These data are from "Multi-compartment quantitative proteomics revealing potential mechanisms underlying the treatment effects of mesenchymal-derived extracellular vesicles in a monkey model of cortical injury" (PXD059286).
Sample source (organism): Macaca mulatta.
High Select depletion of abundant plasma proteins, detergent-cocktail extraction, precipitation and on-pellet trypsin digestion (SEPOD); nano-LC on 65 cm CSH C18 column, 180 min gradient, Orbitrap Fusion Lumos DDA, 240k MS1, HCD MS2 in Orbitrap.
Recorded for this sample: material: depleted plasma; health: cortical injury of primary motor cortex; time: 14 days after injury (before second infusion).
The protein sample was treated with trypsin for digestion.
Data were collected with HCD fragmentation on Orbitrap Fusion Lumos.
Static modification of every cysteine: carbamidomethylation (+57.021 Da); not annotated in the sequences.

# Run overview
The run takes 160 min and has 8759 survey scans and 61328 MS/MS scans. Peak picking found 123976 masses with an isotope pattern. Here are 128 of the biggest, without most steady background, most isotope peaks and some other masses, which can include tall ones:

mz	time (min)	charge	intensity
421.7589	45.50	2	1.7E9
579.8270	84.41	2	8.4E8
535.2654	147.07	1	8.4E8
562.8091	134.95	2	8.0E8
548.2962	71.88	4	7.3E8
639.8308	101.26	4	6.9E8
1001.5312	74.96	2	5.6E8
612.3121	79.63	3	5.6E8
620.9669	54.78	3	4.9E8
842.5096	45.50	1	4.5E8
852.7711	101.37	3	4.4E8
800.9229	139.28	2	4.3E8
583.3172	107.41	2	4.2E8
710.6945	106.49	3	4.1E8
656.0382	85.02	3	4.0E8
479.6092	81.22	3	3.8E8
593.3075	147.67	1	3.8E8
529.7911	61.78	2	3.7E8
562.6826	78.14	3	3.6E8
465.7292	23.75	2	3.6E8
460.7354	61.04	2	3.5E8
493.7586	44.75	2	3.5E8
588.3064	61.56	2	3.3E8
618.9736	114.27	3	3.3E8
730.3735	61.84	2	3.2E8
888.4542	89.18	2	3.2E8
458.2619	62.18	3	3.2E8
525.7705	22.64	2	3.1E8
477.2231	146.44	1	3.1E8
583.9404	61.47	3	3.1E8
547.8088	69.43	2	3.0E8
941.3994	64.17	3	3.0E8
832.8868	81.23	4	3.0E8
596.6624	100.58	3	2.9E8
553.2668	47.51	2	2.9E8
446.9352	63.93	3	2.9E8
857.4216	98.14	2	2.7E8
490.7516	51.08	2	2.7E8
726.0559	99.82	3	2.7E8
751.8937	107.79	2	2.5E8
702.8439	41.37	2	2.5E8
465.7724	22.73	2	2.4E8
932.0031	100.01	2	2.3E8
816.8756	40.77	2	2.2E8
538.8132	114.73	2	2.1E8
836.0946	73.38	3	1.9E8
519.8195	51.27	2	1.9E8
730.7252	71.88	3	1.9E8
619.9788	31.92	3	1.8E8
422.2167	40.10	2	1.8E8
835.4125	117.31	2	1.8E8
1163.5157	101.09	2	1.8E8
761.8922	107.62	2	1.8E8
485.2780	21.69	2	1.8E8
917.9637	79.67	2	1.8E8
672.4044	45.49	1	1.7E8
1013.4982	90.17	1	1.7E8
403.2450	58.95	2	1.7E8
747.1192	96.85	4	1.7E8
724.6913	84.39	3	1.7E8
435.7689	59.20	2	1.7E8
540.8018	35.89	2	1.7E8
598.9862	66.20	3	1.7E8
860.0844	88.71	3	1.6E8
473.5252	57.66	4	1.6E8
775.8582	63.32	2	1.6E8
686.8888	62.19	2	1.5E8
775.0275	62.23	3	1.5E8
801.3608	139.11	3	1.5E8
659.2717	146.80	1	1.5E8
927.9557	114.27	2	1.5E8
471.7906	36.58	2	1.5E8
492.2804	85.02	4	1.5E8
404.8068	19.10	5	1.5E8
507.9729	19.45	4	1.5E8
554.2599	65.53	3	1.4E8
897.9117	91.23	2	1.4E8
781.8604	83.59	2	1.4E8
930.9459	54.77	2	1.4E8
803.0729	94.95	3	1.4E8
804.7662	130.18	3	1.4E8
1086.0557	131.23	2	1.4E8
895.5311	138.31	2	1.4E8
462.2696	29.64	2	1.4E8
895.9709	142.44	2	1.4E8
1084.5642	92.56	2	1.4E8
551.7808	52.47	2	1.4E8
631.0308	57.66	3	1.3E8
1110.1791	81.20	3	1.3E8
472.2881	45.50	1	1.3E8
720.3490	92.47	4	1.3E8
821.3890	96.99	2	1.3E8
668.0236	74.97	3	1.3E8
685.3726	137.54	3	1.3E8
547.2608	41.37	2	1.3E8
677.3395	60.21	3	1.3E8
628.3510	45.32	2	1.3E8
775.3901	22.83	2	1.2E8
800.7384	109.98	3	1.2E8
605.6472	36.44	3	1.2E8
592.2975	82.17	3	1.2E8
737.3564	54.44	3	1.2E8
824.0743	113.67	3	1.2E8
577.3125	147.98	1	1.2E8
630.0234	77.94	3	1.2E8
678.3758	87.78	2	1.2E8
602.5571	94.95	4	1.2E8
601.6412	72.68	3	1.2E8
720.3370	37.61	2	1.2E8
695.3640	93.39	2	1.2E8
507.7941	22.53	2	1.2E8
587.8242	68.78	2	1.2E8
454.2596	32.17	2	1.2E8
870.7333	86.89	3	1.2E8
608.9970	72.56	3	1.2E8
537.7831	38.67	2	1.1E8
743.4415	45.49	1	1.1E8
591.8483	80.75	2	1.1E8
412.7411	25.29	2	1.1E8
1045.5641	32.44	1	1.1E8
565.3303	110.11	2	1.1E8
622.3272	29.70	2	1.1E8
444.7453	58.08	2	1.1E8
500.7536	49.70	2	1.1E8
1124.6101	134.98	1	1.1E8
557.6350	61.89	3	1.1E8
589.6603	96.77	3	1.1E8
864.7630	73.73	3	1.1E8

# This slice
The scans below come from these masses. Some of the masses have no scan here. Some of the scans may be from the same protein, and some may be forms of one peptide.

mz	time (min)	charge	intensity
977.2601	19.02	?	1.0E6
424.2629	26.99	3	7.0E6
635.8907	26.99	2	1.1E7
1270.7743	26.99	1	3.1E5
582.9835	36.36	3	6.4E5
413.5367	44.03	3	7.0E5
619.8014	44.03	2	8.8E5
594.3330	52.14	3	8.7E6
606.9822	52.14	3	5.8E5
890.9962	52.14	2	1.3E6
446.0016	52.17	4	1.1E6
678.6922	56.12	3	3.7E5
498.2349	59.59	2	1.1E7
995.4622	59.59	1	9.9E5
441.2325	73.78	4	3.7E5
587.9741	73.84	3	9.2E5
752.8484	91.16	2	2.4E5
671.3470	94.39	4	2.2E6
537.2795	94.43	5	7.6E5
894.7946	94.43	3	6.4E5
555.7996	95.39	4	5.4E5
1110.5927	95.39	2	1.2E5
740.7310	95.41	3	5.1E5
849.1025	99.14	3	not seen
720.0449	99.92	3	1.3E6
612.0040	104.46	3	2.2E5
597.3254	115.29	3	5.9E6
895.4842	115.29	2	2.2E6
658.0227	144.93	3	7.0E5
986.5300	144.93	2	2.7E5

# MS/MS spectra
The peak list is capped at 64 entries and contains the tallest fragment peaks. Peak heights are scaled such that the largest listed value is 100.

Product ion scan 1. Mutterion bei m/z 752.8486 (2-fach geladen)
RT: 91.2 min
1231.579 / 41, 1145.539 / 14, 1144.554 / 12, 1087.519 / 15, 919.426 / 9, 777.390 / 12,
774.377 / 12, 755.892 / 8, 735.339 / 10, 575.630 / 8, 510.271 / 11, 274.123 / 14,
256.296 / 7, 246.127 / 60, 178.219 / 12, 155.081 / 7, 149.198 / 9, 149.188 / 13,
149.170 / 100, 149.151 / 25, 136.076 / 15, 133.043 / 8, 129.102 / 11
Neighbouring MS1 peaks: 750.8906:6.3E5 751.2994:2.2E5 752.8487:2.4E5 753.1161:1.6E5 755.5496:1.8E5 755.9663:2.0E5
Sequences that fit:
  CISGPAFFYTGER [probable]
Protein: Meprin A subunit (EGK_14975, A0A8J8YQC1)
Ions assigned: 133.04 a1, 136.08 imm Y, 155.08 int(GP), 246.13 a2, 274.12 b2, 919.43 y7, 1087.52 y9, 1144.55 y10, 1231.58 y11

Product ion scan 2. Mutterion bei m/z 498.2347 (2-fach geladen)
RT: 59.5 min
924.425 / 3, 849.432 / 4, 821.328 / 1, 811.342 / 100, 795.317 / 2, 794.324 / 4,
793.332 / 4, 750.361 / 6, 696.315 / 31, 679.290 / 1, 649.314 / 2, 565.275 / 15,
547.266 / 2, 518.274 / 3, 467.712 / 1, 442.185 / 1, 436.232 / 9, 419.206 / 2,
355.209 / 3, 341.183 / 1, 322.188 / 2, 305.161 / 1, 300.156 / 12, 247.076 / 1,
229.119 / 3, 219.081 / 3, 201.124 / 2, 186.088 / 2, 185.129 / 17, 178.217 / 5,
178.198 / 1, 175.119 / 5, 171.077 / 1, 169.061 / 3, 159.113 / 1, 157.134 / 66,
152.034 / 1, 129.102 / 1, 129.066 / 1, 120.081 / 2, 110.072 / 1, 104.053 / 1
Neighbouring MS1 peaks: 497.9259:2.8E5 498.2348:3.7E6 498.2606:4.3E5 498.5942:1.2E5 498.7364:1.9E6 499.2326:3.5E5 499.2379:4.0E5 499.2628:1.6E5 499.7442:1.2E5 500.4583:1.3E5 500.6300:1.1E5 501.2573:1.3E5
Sequences that fit:
  ALDMENFR [secure]
Protein: Inter-alpha-trypsin inhibitor heavy chain 2 (EGK_19441, G7N1J8)
Ions assigned: 104.05 imm M, 120.08 imm F, 157.13 a2, 175.12 y1, 185.13 b2, 201.12 int(LD-CO), 219.08 int(DM-CO), 229.12 int(LD), 247.08 int(DM), 300.16 b3, 305.16 y2-NH3, 322.19 y2, 419.21 y3-NH3, 436.23 y3, 547.27 y4-H2O, 565.28 y4, 679.29 y5-NH3, 696.32 y5, 793.33 y6-H2O, 811.34 y6, 924.43 y7

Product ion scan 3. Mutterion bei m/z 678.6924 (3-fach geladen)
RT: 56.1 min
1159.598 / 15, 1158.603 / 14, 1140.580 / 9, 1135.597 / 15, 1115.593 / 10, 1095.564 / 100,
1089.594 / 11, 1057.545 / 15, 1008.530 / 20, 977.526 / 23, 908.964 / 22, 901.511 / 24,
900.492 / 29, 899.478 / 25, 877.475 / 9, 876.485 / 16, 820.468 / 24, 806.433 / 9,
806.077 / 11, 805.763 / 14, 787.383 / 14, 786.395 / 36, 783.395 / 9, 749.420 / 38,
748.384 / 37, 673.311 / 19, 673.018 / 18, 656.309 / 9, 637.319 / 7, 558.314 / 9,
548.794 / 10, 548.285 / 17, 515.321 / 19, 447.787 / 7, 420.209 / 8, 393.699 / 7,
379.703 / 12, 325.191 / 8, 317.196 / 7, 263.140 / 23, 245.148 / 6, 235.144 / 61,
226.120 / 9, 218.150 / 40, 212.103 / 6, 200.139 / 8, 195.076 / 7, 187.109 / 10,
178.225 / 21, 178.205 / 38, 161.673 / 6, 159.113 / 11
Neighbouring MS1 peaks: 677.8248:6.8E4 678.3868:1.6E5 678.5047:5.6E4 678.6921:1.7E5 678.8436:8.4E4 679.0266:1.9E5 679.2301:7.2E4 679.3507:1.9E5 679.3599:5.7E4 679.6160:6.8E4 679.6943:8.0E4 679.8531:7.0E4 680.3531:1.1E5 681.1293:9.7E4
Sequences that fit:
  TWRNDLISATKTQVSDAK [probable]
Protein: Inter-alpha-trypsin inhibitor heavy chain 2 (EGK_19441, G7N1J8)
Ions assigned: 200.14 y2-H2O, 218.15 y2, 393.70 b6^2, 420.21 y4, 673.02 precursor-NH3^3, 673.31 b5, 748.38 y7, 786.40 b6, 876.49 y8, 899.48 b7, 908.96 b16^2, 977.53 y9, 1057.55 b9, 1135.60 y11, 1140.58 b10-H2O, 1158.60 b10, 1159.60 b10 isotope

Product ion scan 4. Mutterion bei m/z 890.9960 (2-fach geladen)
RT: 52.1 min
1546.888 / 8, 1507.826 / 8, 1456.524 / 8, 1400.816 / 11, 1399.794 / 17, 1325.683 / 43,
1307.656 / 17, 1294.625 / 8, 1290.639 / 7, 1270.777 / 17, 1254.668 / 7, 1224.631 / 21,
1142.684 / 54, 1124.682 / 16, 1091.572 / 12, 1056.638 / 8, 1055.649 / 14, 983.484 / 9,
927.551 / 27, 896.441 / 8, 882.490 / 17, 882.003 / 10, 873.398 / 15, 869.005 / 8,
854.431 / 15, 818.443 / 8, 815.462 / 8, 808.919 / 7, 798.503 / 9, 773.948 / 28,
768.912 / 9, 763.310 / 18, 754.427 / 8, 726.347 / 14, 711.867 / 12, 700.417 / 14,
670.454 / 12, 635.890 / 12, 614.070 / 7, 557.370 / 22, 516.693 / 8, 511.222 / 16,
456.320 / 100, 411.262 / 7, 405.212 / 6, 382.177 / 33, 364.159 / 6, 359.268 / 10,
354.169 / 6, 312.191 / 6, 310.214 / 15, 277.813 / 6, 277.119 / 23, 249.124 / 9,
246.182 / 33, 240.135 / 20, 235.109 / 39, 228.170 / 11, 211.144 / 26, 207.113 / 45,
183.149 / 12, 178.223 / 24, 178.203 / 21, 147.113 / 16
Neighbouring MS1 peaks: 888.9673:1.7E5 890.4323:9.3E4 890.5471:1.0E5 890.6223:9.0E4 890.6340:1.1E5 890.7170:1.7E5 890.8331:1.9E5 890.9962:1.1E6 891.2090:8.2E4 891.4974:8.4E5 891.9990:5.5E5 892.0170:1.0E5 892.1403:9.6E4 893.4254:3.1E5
Sequences that fit:
  AYFEKSKEQLTPLVK [secure]
Protein: Apolipoprotein A-II (APOA2, P02653)
Ions assigned: 147.11 y1, 183.15 int(PL-CO), 207.11 a2, 211.14 int(PL), 228.17 y2-H2O, 235.11 b2, 246.18 y2, 249.12 int(FE-CO), 277.12 int(FE), 310.21 int(PLV), 312.19 int(LTP), 359.27 y3, 364.16 b3-H2O, 382.18 b3, 405.21 int(FEK), 411.26 int(TPLV), 456.32 y4, 511.22 b4, 557.37 y5, 635.89 y11^2, 670.45 y6, 700.42 y12^2, 711.87 b12^2, 726.35 b6, 773.95 y13^2, 798.50 y7, 854.43 b7, 882.00 precursor-H2O^2, 882.49 precursor-NH3^2, 927.55 y8, 983.48 b8, 1055.65 y9, 1124.68 y10-H2O, 1142.68 y10, 1224.63 b10, 1270.78 y11, 1307.66 b11-H2O, 1325.68 b11, 1399.79 y12, 1546.89 y13

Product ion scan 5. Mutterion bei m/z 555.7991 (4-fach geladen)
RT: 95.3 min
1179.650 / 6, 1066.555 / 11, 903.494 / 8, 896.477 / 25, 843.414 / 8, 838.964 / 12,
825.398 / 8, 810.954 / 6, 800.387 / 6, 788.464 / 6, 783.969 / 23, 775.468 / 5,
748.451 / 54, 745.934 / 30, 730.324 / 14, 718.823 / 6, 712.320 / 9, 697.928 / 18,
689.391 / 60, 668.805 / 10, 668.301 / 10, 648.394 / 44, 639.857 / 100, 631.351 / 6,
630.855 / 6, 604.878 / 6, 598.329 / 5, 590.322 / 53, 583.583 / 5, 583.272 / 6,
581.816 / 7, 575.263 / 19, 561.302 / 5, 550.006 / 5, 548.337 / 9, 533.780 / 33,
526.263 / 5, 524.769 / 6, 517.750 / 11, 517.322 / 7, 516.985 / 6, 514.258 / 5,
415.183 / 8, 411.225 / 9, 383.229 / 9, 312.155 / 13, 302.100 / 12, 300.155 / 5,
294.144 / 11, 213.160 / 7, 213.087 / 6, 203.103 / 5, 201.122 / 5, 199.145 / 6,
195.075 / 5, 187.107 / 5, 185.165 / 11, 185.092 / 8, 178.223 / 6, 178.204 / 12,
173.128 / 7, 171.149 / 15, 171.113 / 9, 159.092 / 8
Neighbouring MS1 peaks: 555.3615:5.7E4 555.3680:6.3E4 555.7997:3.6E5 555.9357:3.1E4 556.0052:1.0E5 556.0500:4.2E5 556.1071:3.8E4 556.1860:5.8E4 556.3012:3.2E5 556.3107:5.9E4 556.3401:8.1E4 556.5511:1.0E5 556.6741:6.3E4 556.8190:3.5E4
Sequences that fit:
  ETVVDGELVVLYDVKREEK [secure]
Protein: Inter-alpha-trypsin inhibitor heavy chain 2 (EGK_19441, G7N1J8)
Ions assigned: 171.15 int(VV-CO), 173.13 int(TV-CO), 185.17 int(LV-CO), 199.15 int(VV), 201.12 int(TV), 203.10 y3^2, 213.09 b2-H2O, 213.16 int(LV), 300.16 int(GEL), 302.10 int(DGE), 312.16 b3-H2O, 411.23 b4-H2O, 415.18 int(DGEL), 524.77 y8-H2O^2, 533.78 y8^2, 561.30 y4, 581.82 y9-NH3^2, 583.27 b6-H2O, 590.32 y9^2, 630.86 y10-H2O^2, 631.35 y10-NH3^2, 639.86 y10^2, 689.39 y5, 712.32 b7-H2O, 730.32 b7, 745.93 y12^2, 788.46 y6, 825.40 b8-H2O, 838.96 y14^2, 843.41 b8, 896.48 y15^2, 903.49 y7, 1066.56 y8, 1179.65 y9

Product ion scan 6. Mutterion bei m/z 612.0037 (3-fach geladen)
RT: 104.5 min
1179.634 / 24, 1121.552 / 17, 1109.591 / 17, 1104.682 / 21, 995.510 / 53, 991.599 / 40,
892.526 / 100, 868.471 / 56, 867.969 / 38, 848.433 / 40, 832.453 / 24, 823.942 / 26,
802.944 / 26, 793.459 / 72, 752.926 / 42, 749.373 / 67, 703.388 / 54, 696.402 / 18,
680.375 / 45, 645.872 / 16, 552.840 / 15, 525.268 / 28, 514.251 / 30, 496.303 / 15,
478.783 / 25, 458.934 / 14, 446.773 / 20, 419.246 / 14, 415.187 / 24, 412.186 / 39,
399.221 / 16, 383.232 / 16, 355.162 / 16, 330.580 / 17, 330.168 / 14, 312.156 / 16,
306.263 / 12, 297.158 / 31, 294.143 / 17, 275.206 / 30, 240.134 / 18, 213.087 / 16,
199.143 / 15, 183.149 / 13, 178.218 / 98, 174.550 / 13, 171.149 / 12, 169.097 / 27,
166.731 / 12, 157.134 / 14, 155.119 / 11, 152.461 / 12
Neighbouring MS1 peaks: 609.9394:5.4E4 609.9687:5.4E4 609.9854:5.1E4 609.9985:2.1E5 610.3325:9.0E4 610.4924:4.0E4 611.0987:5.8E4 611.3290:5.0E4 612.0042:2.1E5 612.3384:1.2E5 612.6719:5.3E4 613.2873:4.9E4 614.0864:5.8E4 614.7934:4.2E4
Compared with scan 5, this peptide measures about 386.18 Da lighter. Moved by the same mass, divided by the ion's charge: that scan's y8 to 680.38 (y5 here), y9 to 793.46 (y6 here), y10^2 to 446.77 (y7^2 here), y12^2 to 552.84 (y9^2 here), y14^2 to 645.87 (y11^2 here).
Sequences that fit:
  ETVVDGELVVLYDVKR [secure]
Protein: Inter-alpha-trypsin inhibitor heavy chain 2 (EGK_19441, G7N1J8)
Ions assigned: 213.09 b2-H2O, 312.16 b3-H2O, 330.17 b3, 415.19 int(DGEL), 446.77 y7^2, 496.30 y8^2, 552.84 y9^2, 645.87 y11^2, 680.38 y5, 703.39 y12^2, 752.93 y13^2, 793.46 y6, 892.53 y7, 991.60 y8, 1104.68 y9

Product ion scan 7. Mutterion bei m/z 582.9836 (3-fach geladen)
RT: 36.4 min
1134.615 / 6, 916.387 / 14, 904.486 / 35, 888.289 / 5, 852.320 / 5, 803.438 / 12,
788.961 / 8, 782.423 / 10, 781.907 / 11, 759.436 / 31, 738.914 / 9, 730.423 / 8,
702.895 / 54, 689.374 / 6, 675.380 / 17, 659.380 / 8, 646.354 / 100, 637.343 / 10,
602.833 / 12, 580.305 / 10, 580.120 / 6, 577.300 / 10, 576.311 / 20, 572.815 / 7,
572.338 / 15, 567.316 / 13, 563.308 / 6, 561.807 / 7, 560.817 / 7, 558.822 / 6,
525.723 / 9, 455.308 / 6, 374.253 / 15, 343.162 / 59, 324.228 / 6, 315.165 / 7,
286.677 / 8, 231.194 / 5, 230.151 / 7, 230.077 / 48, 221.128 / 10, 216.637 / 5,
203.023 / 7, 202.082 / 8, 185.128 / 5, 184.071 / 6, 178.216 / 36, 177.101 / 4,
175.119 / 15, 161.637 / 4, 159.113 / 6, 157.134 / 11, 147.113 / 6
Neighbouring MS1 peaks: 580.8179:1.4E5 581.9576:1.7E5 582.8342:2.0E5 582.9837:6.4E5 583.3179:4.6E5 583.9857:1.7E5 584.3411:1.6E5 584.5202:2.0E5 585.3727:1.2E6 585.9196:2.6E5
Sequences that fit:
  NDLISATKTQVSDAKR [secure]
Protein: Inter-alpha-trypsin inhibitor heavy chain 2 (EGK_19441, G7N1J8)
Ions assigned: 175.12 y1, 202.08 a2, 230.08 b2, 230.15 int(TK), 315.17 a3, 343.16 b3, 374.25 y3, 567.32 y10^2, 576.31 y5, 602.83 y11^2, 637.34 y12-H2O^2, 646.35 y12^2, 675.38 y6, 702.90 y13^2, 759.44 y14^2, 803.44 y7, 904.49 y8

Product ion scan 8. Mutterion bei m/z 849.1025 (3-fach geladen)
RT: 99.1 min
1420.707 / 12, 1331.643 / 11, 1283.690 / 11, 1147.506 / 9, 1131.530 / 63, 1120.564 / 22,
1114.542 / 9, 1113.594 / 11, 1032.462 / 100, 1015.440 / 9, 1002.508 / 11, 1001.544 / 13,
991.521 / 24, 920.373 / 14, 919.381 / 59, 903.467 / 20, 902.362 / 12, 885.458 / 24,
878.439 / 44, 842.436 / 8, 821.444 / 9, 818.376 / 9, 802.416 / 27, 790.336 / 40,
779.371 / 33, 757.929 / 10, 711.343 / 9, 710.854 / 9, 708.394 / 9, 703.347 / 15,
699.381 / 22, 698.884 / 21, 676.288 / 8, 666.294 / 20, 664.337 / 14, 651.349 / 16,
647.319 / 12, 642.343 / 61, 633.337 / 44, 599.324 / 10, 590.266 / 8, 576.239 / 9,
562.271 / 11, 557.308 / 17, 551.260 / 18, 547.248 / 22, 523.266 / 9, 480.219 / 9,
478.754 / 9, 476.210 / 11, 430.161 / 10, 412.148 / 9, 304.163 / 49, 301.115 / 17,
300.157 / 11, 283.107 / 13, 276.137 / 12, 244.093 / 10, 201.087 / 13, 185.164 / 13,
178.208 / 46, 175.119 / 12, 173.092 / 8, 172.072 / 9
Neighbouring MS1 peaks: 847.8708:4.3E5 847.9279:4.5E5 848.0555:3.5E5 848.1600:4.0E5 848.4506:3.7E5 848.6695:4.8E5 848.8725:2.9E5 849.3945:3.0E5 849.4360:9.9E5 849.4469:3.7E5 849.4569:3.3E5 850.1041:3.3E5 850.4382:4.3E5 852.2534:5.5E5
Sequences that fit:
  SLDHHIVTPLTSLVIENEAGDER [secure]
Protein: Inter-alpha-trypsin inhibitor heavy chain 2 (EGK_19441, G7N1J8)
Ions assigned: 173.09 int(EA-CO), 175.12 y1, 201.09 int(EA), 244.09 int(EN), 304.16 y2, 476.21 y4, 547.25 y5, 557.31 b10^2, 562.27 a5, 590.27 b5, 642.34 b12-H2O^2, 651.35 b12^2, 676.29 y6, 698.88 b13-H2O^2, 699.38 b13-H2O^2 isotope, 703.35 b6, 790.34 y7, 802.42 b7, 885.46 b8-H2O, 902.36 y8-NH3, 903.47 b8, 919.38 y8, 991.52 b18-NH3^2, 1015.44 y9-NH3, 1032.46 y9, 1113.59 b10, 1131.53 y10, 1283.69 b12-H2O, 1331.64 y12

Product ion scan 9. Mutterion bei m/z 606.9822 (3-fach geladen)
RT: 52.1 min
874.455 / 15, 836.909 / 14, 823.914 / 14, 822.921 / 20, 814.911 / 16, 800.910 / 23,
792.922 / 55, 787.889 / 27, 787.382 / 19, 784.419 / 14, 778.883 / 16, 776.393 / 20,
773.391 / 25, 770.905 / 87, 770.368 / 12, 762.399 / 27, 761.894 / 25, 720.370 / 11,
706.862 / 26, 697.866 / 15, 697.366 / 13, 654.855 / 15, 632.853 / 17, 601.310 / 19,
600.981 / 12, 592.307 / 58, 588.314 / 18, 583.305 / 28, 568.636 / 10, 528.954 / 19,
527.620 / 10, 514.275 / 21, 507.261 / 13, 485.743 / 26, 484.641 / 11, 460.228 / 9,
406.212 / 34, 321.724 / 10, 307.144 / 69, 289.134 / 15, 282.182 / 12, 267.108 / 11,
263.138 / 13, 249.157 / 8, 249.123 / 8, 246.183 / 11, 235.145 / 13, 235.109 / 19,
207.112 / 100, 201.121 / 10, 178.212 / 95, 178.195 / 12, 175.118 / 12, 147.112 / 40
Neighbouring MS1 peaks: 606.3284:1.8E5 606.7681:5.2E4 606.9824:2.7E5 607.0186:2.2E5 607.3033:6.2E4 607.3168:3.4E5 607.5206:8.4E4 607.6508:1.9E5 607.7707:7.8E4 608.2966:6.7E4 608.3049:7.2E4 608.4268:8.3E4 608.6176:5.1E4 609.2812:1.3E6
Sequences that fit: no reliable match

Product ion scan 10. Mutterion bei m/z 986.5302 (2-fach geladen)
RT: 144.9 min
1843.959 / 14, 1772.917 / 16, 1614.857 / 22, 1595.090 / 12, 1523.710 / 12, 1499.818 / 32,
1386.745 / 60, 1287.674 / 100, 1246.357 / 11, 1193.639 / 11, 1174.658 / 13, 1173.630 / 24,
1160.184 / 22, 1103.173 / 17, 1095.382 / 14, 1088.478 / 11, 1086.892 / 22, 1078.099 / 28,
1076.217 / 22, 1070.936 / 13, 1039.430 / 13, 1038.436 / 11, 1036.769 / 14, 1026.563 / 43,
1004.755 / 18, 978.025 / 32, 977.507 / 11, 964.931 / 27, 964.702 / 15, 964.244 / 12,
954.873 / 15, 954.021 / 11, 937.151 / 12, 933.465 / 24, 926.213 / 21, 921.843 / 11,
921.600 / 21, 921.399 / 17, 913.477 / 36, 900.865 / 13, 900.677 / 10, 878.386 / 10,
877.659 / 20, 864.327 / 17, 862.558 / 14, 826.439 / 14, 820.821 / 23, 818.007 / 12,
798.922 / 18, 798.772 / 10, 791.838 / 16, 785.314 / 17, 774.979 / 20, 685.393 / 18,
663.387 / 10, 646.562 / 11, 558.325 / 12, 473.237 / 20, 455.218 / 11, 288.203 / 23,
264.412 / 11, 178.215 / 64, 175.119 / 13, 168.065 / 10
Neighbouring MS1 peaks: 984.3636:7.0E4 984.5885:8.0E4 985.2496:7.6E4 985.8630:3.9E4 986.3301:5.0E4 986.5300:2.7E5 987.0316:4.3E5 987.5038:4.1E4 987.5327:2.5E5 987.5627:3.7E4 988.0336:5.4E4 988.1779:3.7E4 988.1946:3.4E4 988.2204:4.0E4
Sequences that fit:
  KAGTDLVNFLSYFVELR [secure]
Protein: Apolipoprotein A-II (APOA2, P02653)
Ions assigned: 175.12 y1, 288.20 y2, 455.22 b5-H2O, 473.24 b5, 663.39 y5, 685.39 b7, 798.92 y13-H2O^2, 826.44 y6, 913.48 y7, 978.03 precursor-NH3^2, 1026.56 y8, 1173.63 y9, 1287.67 y10, 1386.75 y11, 1499.82 y12, 1614.86 y13, 1772.92 y15, 1843.96 y16

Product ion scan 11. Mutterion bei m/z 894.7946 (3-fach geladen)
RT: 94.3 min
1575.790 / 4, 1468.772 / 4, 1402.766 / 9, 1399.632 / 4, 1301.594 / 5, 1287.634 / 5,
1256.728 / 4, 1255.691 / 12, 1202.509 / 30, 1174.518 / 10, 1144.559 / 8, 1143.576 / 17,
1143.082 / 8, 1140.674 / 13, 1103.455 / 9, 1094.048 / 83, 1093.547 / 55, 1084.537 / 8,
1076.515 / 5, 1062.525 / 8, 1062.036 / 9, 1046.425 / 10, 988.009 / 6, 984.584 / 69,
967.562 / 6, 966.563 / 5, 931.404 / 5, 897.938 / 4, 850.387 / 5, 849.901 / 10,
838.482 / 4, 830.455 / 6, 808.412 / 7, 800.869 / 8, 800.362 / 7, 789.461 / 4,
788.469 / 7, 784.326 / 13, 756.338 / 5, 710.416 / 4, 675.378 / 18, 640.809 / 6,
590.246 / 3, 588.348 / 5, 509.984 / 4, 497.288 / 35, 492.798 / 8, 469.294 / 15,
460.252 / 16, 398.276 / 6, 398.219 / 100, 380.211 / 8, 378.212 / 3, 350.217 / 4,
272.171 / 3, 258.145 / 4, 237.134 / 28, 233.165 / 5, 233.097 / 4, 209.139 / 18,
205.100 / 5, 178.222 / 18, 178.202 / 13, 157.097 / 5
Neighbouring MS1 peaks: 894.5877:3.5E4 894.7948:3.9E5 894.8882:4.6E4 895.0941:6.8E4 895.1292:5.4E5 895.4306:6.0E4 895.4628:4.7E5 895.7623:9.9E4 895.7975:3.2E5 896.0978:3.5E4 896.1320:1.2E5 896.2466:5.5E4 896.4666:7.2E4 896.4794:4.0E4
Sequences that fit:
  FLHVPDTFEGHFDGVPVISKGQQK [probable]
Protein: Inter-alpha-trypsin inhibitor heavy chain 2 (EGK_19441, G7N1J8)
Ions assigned: 157.10 int(GV), 209.14 int(HV-CO), 233.17 a2, 237.13 int(HV), 258.15 y2-NH3, 350.22 int(LHV), 380.21 b3-H2O, 398.22 b3, 460.25 y4, 469.29 a4, 492.80 y9^2, 497.29 b4, 588.35 y5, 590.25 int(PDTFE), 640.81 b11^2, 675.38 y6, 788.47 y7, 800.36 b14^2, 800.87 b14^2 isotope, 849.90 b15^2, 966.56 y9-H2O, 967.56 y9-NH3, 984.58 y9, 1084.54 y20-H2O^2, 1093.55 y20^2, 1094.05 y20^2 isotope, 1140.67 y11, 1143.08 y21^2, 1143.58 y21^2 isotope, 1255.69 y12, 1402.77 y13

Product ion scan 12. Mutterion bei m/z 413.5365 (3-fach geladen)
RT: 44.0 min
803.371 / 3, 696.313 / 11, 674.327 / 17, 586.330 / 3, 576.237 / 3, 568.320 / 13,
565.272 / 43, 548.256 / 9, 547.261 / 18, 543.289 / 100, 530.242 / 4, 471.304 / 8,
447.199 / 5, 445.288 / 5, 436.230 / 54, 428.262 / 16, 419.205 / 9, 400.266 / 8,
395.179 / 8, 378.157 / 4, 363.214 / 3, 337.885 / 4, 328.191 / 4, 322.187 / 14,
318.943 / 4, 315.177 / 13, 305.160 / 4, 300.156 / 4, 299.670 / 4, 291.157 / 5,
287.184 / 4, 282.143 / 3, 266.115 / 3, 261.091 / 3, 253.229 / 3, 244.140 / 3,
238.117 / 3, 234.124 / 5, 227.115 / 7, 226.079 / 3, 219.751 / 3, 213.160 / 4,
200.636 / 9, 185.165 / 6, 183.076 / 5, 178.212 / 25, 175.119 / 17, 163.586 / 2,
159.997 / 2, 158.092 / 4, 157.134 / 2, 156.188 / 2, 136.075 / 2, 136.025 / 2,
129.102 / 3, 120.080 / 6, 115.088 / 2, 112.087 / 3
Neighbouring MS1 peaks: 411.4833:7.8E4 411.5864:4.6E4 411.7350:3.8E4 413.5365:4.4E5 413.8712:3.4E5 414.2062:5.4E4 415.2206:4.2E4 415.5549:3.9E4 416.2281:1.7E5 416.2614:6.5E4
Compared with scan 2, the neutral mass is about 243.13 Da heavier. The peaks in common include scan 2's y1, y2, y3, y4 and y5. Shifted by that mass: scan 2's b2 to 428.26 (b4 here), b3 to 543.29 (b5 here).
Sequences that fit:
  SRALDMENFR [secure]
Protein: Inter-alpha-trypsin inhibitor heavy chain 2 (EGK_19441, G7N1J8)
Ions assigned: 112.09 imm R-NH3, 120.08 imm F, 158.09 b3^2, 175.12 y1, 227.12 b2-NH3, 244.14 b2, 261.09 int(ME), 287.18 a3, 300.16 int(ALD), 305.16 y2-NH3, 315.18 b3, 322.19 y2, 400.27 a4, 419.21 y3-NH3, 428.26 b4, 436.23 y3, 543.29 b5, 547.26 y4-H2O, 565.27 y4, 674.33 b6, 696.31 y5, 803.37 b7

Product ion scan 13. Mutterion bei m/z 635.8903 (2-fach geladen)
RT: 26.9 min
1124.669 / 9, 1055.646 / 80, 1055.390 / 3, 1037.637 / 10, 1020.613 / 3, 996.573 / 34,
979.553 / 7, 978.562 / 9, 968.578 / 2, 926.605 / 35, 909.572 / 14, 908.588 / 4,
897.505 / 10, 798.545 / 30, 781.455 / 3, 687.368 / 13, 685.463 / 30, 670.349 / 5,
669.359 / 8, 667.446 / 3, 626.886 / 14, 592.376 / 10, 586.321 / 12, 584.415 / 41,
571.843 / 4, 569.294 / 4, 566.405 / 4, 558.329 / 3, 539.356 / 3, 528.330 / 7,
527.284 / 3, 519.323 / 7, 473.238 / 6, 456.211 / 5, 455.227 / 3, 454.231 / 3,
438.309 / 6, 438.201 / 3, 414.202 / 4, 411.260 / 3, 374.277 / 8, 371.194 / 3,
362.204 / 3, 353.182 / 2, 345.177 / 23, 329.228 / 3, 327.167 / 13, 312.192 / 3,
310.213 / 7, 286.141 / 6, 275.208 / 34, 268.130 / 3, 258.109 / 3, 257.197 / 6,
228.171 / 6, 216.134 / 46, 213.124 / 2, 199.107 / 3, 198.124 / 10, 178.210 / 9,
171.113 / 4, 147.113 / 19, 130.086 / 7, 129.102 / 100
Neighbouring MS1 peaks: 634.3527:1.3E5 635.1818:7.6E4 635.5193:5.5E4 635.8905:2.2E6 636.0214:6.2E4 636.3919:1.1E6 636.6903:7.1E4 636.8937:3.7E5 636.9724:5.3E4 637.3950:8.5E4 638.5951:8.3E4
Sequences that fit:
  SKEQLTPLVKK [secure]
Protein: Apolipoprotein A-II (APOA2, P02653)
Ions assigned: 129.10 y1-H2O, 130.09 y1-NH3, 147.11 y1, 198.12 b2-H2O, 199.11 b2-NH3, 216.13 b2, 228.17 int(VK), 257.20 y2-H2O, 258.11 int(EQ), 275.21 y2, 310.21 int(PLV), 312.19 int(LTP), 327.17 b3-H2O, 345.18 b3, 353.18 int(EQL-H2O), 371.19 int(EQL), 374.28 y3, 411.26 int(TPLV), 438.31 int(PLVK), 455.23 b4-H2O, 456.21 b4-NH3, 473.24 b4, 519.32 y9-H2O^2, 528.33 y9^2, 558.33 a5, 569.29 b5-NH3, 584.42 y5, 586.32 b5, 592.38 y10^2, 626.89 precursor-H2O^2, 667.45 y6-H2O, 669.36 b6-H2O, 685.46 y6, 687.37 b6, 798.55 y7, 897.51 b8, 908.59 y8-H2O, 909.57 y8-NH3, 926.61 y8, 968.58 a9, 978.56 b9-H2O, 979.55 b9-NH3, 996.57 b9, 1037.64 y9-H2O, 1055.65 y9, 1124.67 b10

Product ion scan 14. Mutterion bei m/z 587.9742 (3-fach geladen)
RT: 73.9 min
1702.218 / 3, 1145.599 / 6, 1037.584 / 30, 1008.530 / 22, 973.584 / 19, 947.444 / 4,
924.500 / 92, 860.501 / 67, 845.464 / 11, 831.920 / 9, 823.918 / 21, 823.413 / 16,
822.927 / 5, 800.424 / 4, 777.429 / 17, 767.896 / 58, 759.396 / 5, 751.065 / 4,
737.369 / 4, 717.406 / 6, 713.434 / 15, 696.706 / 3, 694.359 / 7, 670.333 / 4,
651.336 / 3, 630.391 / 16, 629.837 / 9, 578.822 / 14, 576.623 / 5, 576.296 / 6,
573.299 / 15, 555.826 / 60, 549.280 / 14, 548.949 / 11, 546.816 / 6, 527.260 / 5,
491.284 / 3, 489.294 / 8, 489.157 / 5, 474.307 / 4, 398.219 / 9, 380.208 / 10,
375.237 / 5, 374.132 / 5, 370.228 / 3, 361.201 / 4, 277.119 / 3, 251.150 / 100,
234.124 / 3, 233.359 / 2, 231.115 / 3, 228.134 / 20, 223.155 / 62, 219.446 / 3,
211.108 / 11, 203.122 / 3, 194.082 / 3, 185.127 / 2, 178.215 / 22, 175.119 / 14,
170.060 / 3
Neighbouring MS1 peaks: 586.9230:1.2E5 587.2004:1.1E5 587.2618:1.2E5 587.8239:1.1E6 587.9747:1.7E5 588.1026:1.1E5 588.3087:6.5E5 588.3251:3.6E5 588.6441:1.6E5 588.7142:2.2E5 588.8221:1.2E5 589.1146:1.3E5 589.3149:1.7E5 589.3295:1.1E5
Sequences that fit:
  VQFELHYQEVKWR [secure]
Protein: Inter-alpha-trypsin inhibitor heavy chain 2 (EGK_19441, G7N1J8)
Ions assigned: 175.12 y1, 211.11 b2-NH3, 228.13 b2, 361.20 y2, 489.29 y3, 527.26 int(FELH), 573.30 y8^2, 629.84 y9^2, 694.36 y10^2, 717.41 y5, 737.37 b6-NH3, 767.90 y11^2, 822.93 y12-H2O^2, 823.41 y12-NH3^2, 823.92 y12-NH3^2 isotope, 831.92 y12^2, 845.46 y6, 1008.53 y7, 1145.60 y8
Further peaks fit a co-eluting peptide: HLFM[Oxidation]GVVSLR (2+), giving 251.15 b2, 375.24 y3, 398.22 b3, 474.31 y4, 630.39 y6, 777.43 y7, 924.50 y8, 1037.58 y9

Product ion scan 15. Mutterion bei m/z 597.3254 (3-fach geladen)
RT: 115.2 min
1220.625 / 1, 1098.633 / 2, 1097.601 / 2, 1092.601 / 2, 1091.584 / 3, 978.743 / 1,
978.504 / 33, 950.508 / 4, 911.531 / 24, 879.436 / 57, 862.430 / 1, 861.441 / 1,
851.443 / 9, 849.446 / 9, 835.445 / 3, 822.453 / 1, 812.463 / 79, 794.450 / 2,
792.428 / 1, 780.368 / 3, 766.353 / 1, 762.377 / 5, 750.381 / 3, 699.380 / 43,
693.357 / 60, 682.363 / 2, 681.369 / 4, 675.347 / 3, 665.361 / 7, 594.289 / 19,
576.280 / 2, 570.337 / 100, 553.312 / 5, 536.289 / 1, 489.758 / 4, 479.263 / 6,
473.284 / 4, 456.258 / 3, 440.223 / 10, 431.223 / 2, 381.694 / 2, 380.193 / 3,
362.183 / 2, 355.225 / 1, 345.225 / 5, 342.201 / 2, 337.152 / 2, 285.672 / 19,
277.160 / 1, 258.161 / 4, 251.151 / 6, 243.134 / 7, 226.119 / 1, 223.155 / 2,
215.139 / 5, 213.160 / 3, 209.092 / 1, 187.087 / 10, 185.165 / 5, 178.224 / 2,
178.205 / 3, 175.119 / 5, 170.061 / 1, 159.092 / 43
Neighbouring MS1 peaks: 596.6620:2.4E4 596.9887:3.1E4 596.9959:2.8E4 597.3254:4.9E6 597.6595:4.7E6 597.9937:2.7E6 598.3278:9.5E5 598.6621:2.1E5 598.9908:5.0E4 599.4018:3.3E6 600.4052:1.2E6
Sequences that fit:
  HLEVDVWVIEPQGIR [secure]
Protein: Inter-alpha-trypsin inhibitor heavy chain 2 (EGK_19441, G7N1J8)
Ions assigned: 159.09 imm W, 175.12 y1, 185.17 int(VI-CO), 213.16 int(VI), 215.14 int(LE-CO), 223.16 a2, 226.12 int(PQ), 243.13 int(LE), 251.15 b2, 277.16 y5-NH3^2, 285.67 y5^2, 342.20 int(LEV), 345.23 y3, 362.18 b3-H2O, 380.19 b3, 440.22 b7^2, 456.26 y4-NH3, 473.28 y4, 479.26 b4, 489.76 b8^2, 553.31 y5-NH3, 570.34 y5, 576.28 b5-H2O, 594.29 b5, 665.36 a6, 675.35 b6-H2O, 681.37 y6-H2O, 693.36 b6, 699.38 y6, 794.45 y7-H2O, 812.46 y7, 851.44 a7, 879.44 b7, 911.53 y8, 950.51 a8, 978.50 b8, 1091.58 b9, 1220.63 b10

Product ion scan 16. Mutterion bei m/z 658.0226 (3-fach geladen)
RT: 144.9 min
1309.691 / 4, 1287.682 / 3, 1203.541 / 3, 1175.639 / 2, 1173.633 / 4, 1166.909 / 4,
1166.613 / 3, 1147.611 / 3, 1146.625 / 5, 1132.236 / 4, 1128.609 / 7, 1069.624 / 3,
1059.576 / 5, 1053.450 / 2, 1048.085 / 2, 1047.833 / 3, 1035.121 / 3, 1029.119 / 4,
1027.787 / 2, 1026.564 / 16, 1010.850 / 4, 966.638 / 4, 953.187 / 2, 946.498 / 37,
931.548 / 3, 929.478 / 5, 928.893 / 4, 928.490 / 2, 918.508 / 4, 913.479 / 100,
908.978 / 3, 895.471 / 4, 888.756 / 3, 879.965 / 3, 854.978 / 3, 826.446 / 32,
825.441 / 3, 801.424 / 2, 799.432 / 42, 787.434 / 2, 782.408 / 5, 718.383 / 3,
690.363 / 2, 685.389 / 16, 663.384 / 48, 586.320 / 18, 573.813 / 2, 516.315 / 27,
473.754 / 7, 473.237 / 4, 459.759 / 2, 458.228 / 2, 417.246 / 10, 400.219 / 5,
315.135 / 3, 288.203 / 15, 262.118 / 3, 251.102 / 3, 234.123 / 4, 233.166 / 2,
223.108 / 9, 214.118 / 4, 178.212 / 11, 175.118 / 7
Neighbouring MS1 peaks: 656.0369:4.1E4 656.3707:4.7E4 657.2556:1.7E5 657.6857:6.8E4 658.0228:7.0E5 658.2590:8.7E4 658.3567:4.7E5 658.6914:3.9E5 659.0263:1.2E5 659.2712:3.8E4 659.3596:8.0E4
The same neutral mass as scan 10, at another charge and at about the same time. The peaks in common include that scan's y1, y2, y5, y6, y7, y8, y9 and y10.
Sequences that fit:
  KAGTDLVNFLSYFVELR [secure]
Protein: Apolipoprotein A-II (APOA2, P02653)
Ions assigned: 175.12 y1, 214.12 int(VN), 223.11 int(SY-CO), 234.12 int(NF-CO), 251.10 int(SY), 262.12 int(NF), 288.20 y2, 400.22 b8^2, 417.25 y3, 473.24 b5, 473.75 b9^2, 516.32 y4, 573.81 b11^2, 586.32 b6, 663.38 y5, 685.39 b7, 782.41 b8-NH3, 799.43 b8, 826.45 y6, 895.47 y7-H2O, 913.48 y7, 918.51 a9, 928.49 b9-H2O, 929.48 b9-NH3, 946.50 b9, 1026.56 y8, 1059.58 b10, 1128.61 b11-H2O, 1146.63 b11, 1173.63 y9, 1287.68 y10, 1309.69 b12

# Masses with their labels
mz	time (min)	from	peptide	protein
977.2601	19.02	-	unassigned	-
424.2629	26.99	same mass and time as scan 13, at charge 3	SKEQLTPLVKK	APOA2
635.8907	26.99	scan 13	SKEQLTPLVKK	APOA2
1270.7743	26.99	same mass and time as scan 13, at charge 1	SKEQLTPLVKK	APOA2
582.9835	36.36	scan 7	NDLISATKTQVSDAKR	Inter-alpha-trypsin inhibitor heavy chain 2 (G7N1J8)
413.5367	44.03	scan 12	SRALDMENFR	Inter-alpha-trypsin inhibitor heavy chain 2 (G7N1J8)
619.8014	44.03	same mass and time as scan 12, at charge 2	SRALDMENFR	Inter-alpha-trypsin inhibitor heavy chain 2 (G7N1J8)
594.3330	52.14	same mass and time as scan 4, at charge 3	AYFEKSKEQLTPLVK	APOA2
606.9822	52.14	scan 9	unassigned	-
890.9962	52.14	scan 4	AYFEKSKEQLTPLVK	APOA2
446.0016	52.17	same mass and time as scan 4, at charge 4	AYFEKSKEQLTPLVK	APOA2
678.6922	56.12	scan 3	TWRNDLISATKTQVSDAK	Inter-alpha-trypsin inhibitor heavy chain 2 (G7N1J8)
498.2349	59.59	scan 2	ALDMENFR	Inter-alpha-trypsin inhibitor heavy chain 2 (G7N1J8)
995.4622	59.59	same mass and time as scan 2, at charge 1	ALDMENFR	Inter-alpha-trypsin inhibitor heavy chain 2 (G7N1J8)
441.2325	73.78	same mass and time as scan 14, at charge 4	VQFELHYQEVKWR	Inter-alpha-trypsin inhibitor heavy chain 2 (G7N1J8)
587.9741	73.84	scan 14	VQFELHYQEVKWR	Inter-alpha-trypsin inhibitor heavy chain 2 (G7N1J8)
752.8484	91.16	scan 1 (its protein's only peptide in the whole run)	CISGPAFFYTGER	Meprin A subunit (A0A8J8YQC1) (rests on one peptide)
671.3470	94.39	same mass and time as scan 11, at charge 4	FLHVPDTFEGHFDGVPVISKGQQK	Inter-alpha-trypsin inhibitor heavy chain 2 (G7N1J8)
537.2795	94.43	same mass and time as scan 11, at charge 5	FLHVPDTFEGHFDGVPVISKGQQK	Inter-alpha-trypsin inhibitor heavy chain 2 (G7N1J8)
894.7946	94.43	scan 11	FLHVPDTFEGHFDGVPVISKGQQK	Inter-alpha-trypsin inhibitor heavy chain 2 (G7N1J8)
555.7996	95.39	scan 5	ETVVDGELVVLYDVKREEK	Inter-alpha-trypsin inhibitor heavy chain 2 (G7N1J8)
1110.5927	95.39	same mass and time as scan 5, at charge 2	ETVVDGELVVLYDVKREEK	Inter-alpha-trypsin inhibitor heavy chain 2 (G7N1J8)
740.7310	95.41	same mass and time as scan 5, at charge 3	ETVVDGELVVLYDVKREEK	Inter-alpha-trypsin inhibitor heavy chain 2 (G7N1J8)
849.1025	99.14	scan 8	SLDHHIVTPLTSLVIENEAGDER	Inter-alpha-trypsin inhibitor heavy chain 2 (G7N1J8)
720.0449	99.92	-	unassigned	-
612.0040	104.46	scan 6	ETVVDGELVVLYDVKR	Inter-alpha-trypsin inhibitor heavy chain 2 (G7N1J8)
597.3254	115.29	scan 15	HLEVDVWVIEPQGIR	Inter-alpha-trypsin inhibitor heavy chain 2 (G7N1J8)
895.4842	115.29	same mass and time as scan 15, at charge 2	HLEVDVWVIEPQGIR	Inter-alpha-trypsin inhibitor heavy chain 2 (G7N1J8)
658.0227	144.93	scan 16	KAGTDLVNFLSYFVELR	APOA2
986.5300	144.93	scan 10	KAGTDLVNFLSYFVELR	APOA2

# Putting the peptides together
- Scans 2, 3, 5, 6, 7, 8, 11, 12, 14 and 15: 10 peptides of Inter-alpha-trypsin inhibitor heavy chain 2 (EGK_19441, G7N1J8). These scans cover residues 157-166, 177-189, 208-246, 266-284, 357-375 and 618-640 of its 947 residues.
- Scans 4, 10, 13 and 16: 3 peptides of Apolipoprotein A-II (APOA2, P02653). These scans cover residues 40-71 of its 77 residues.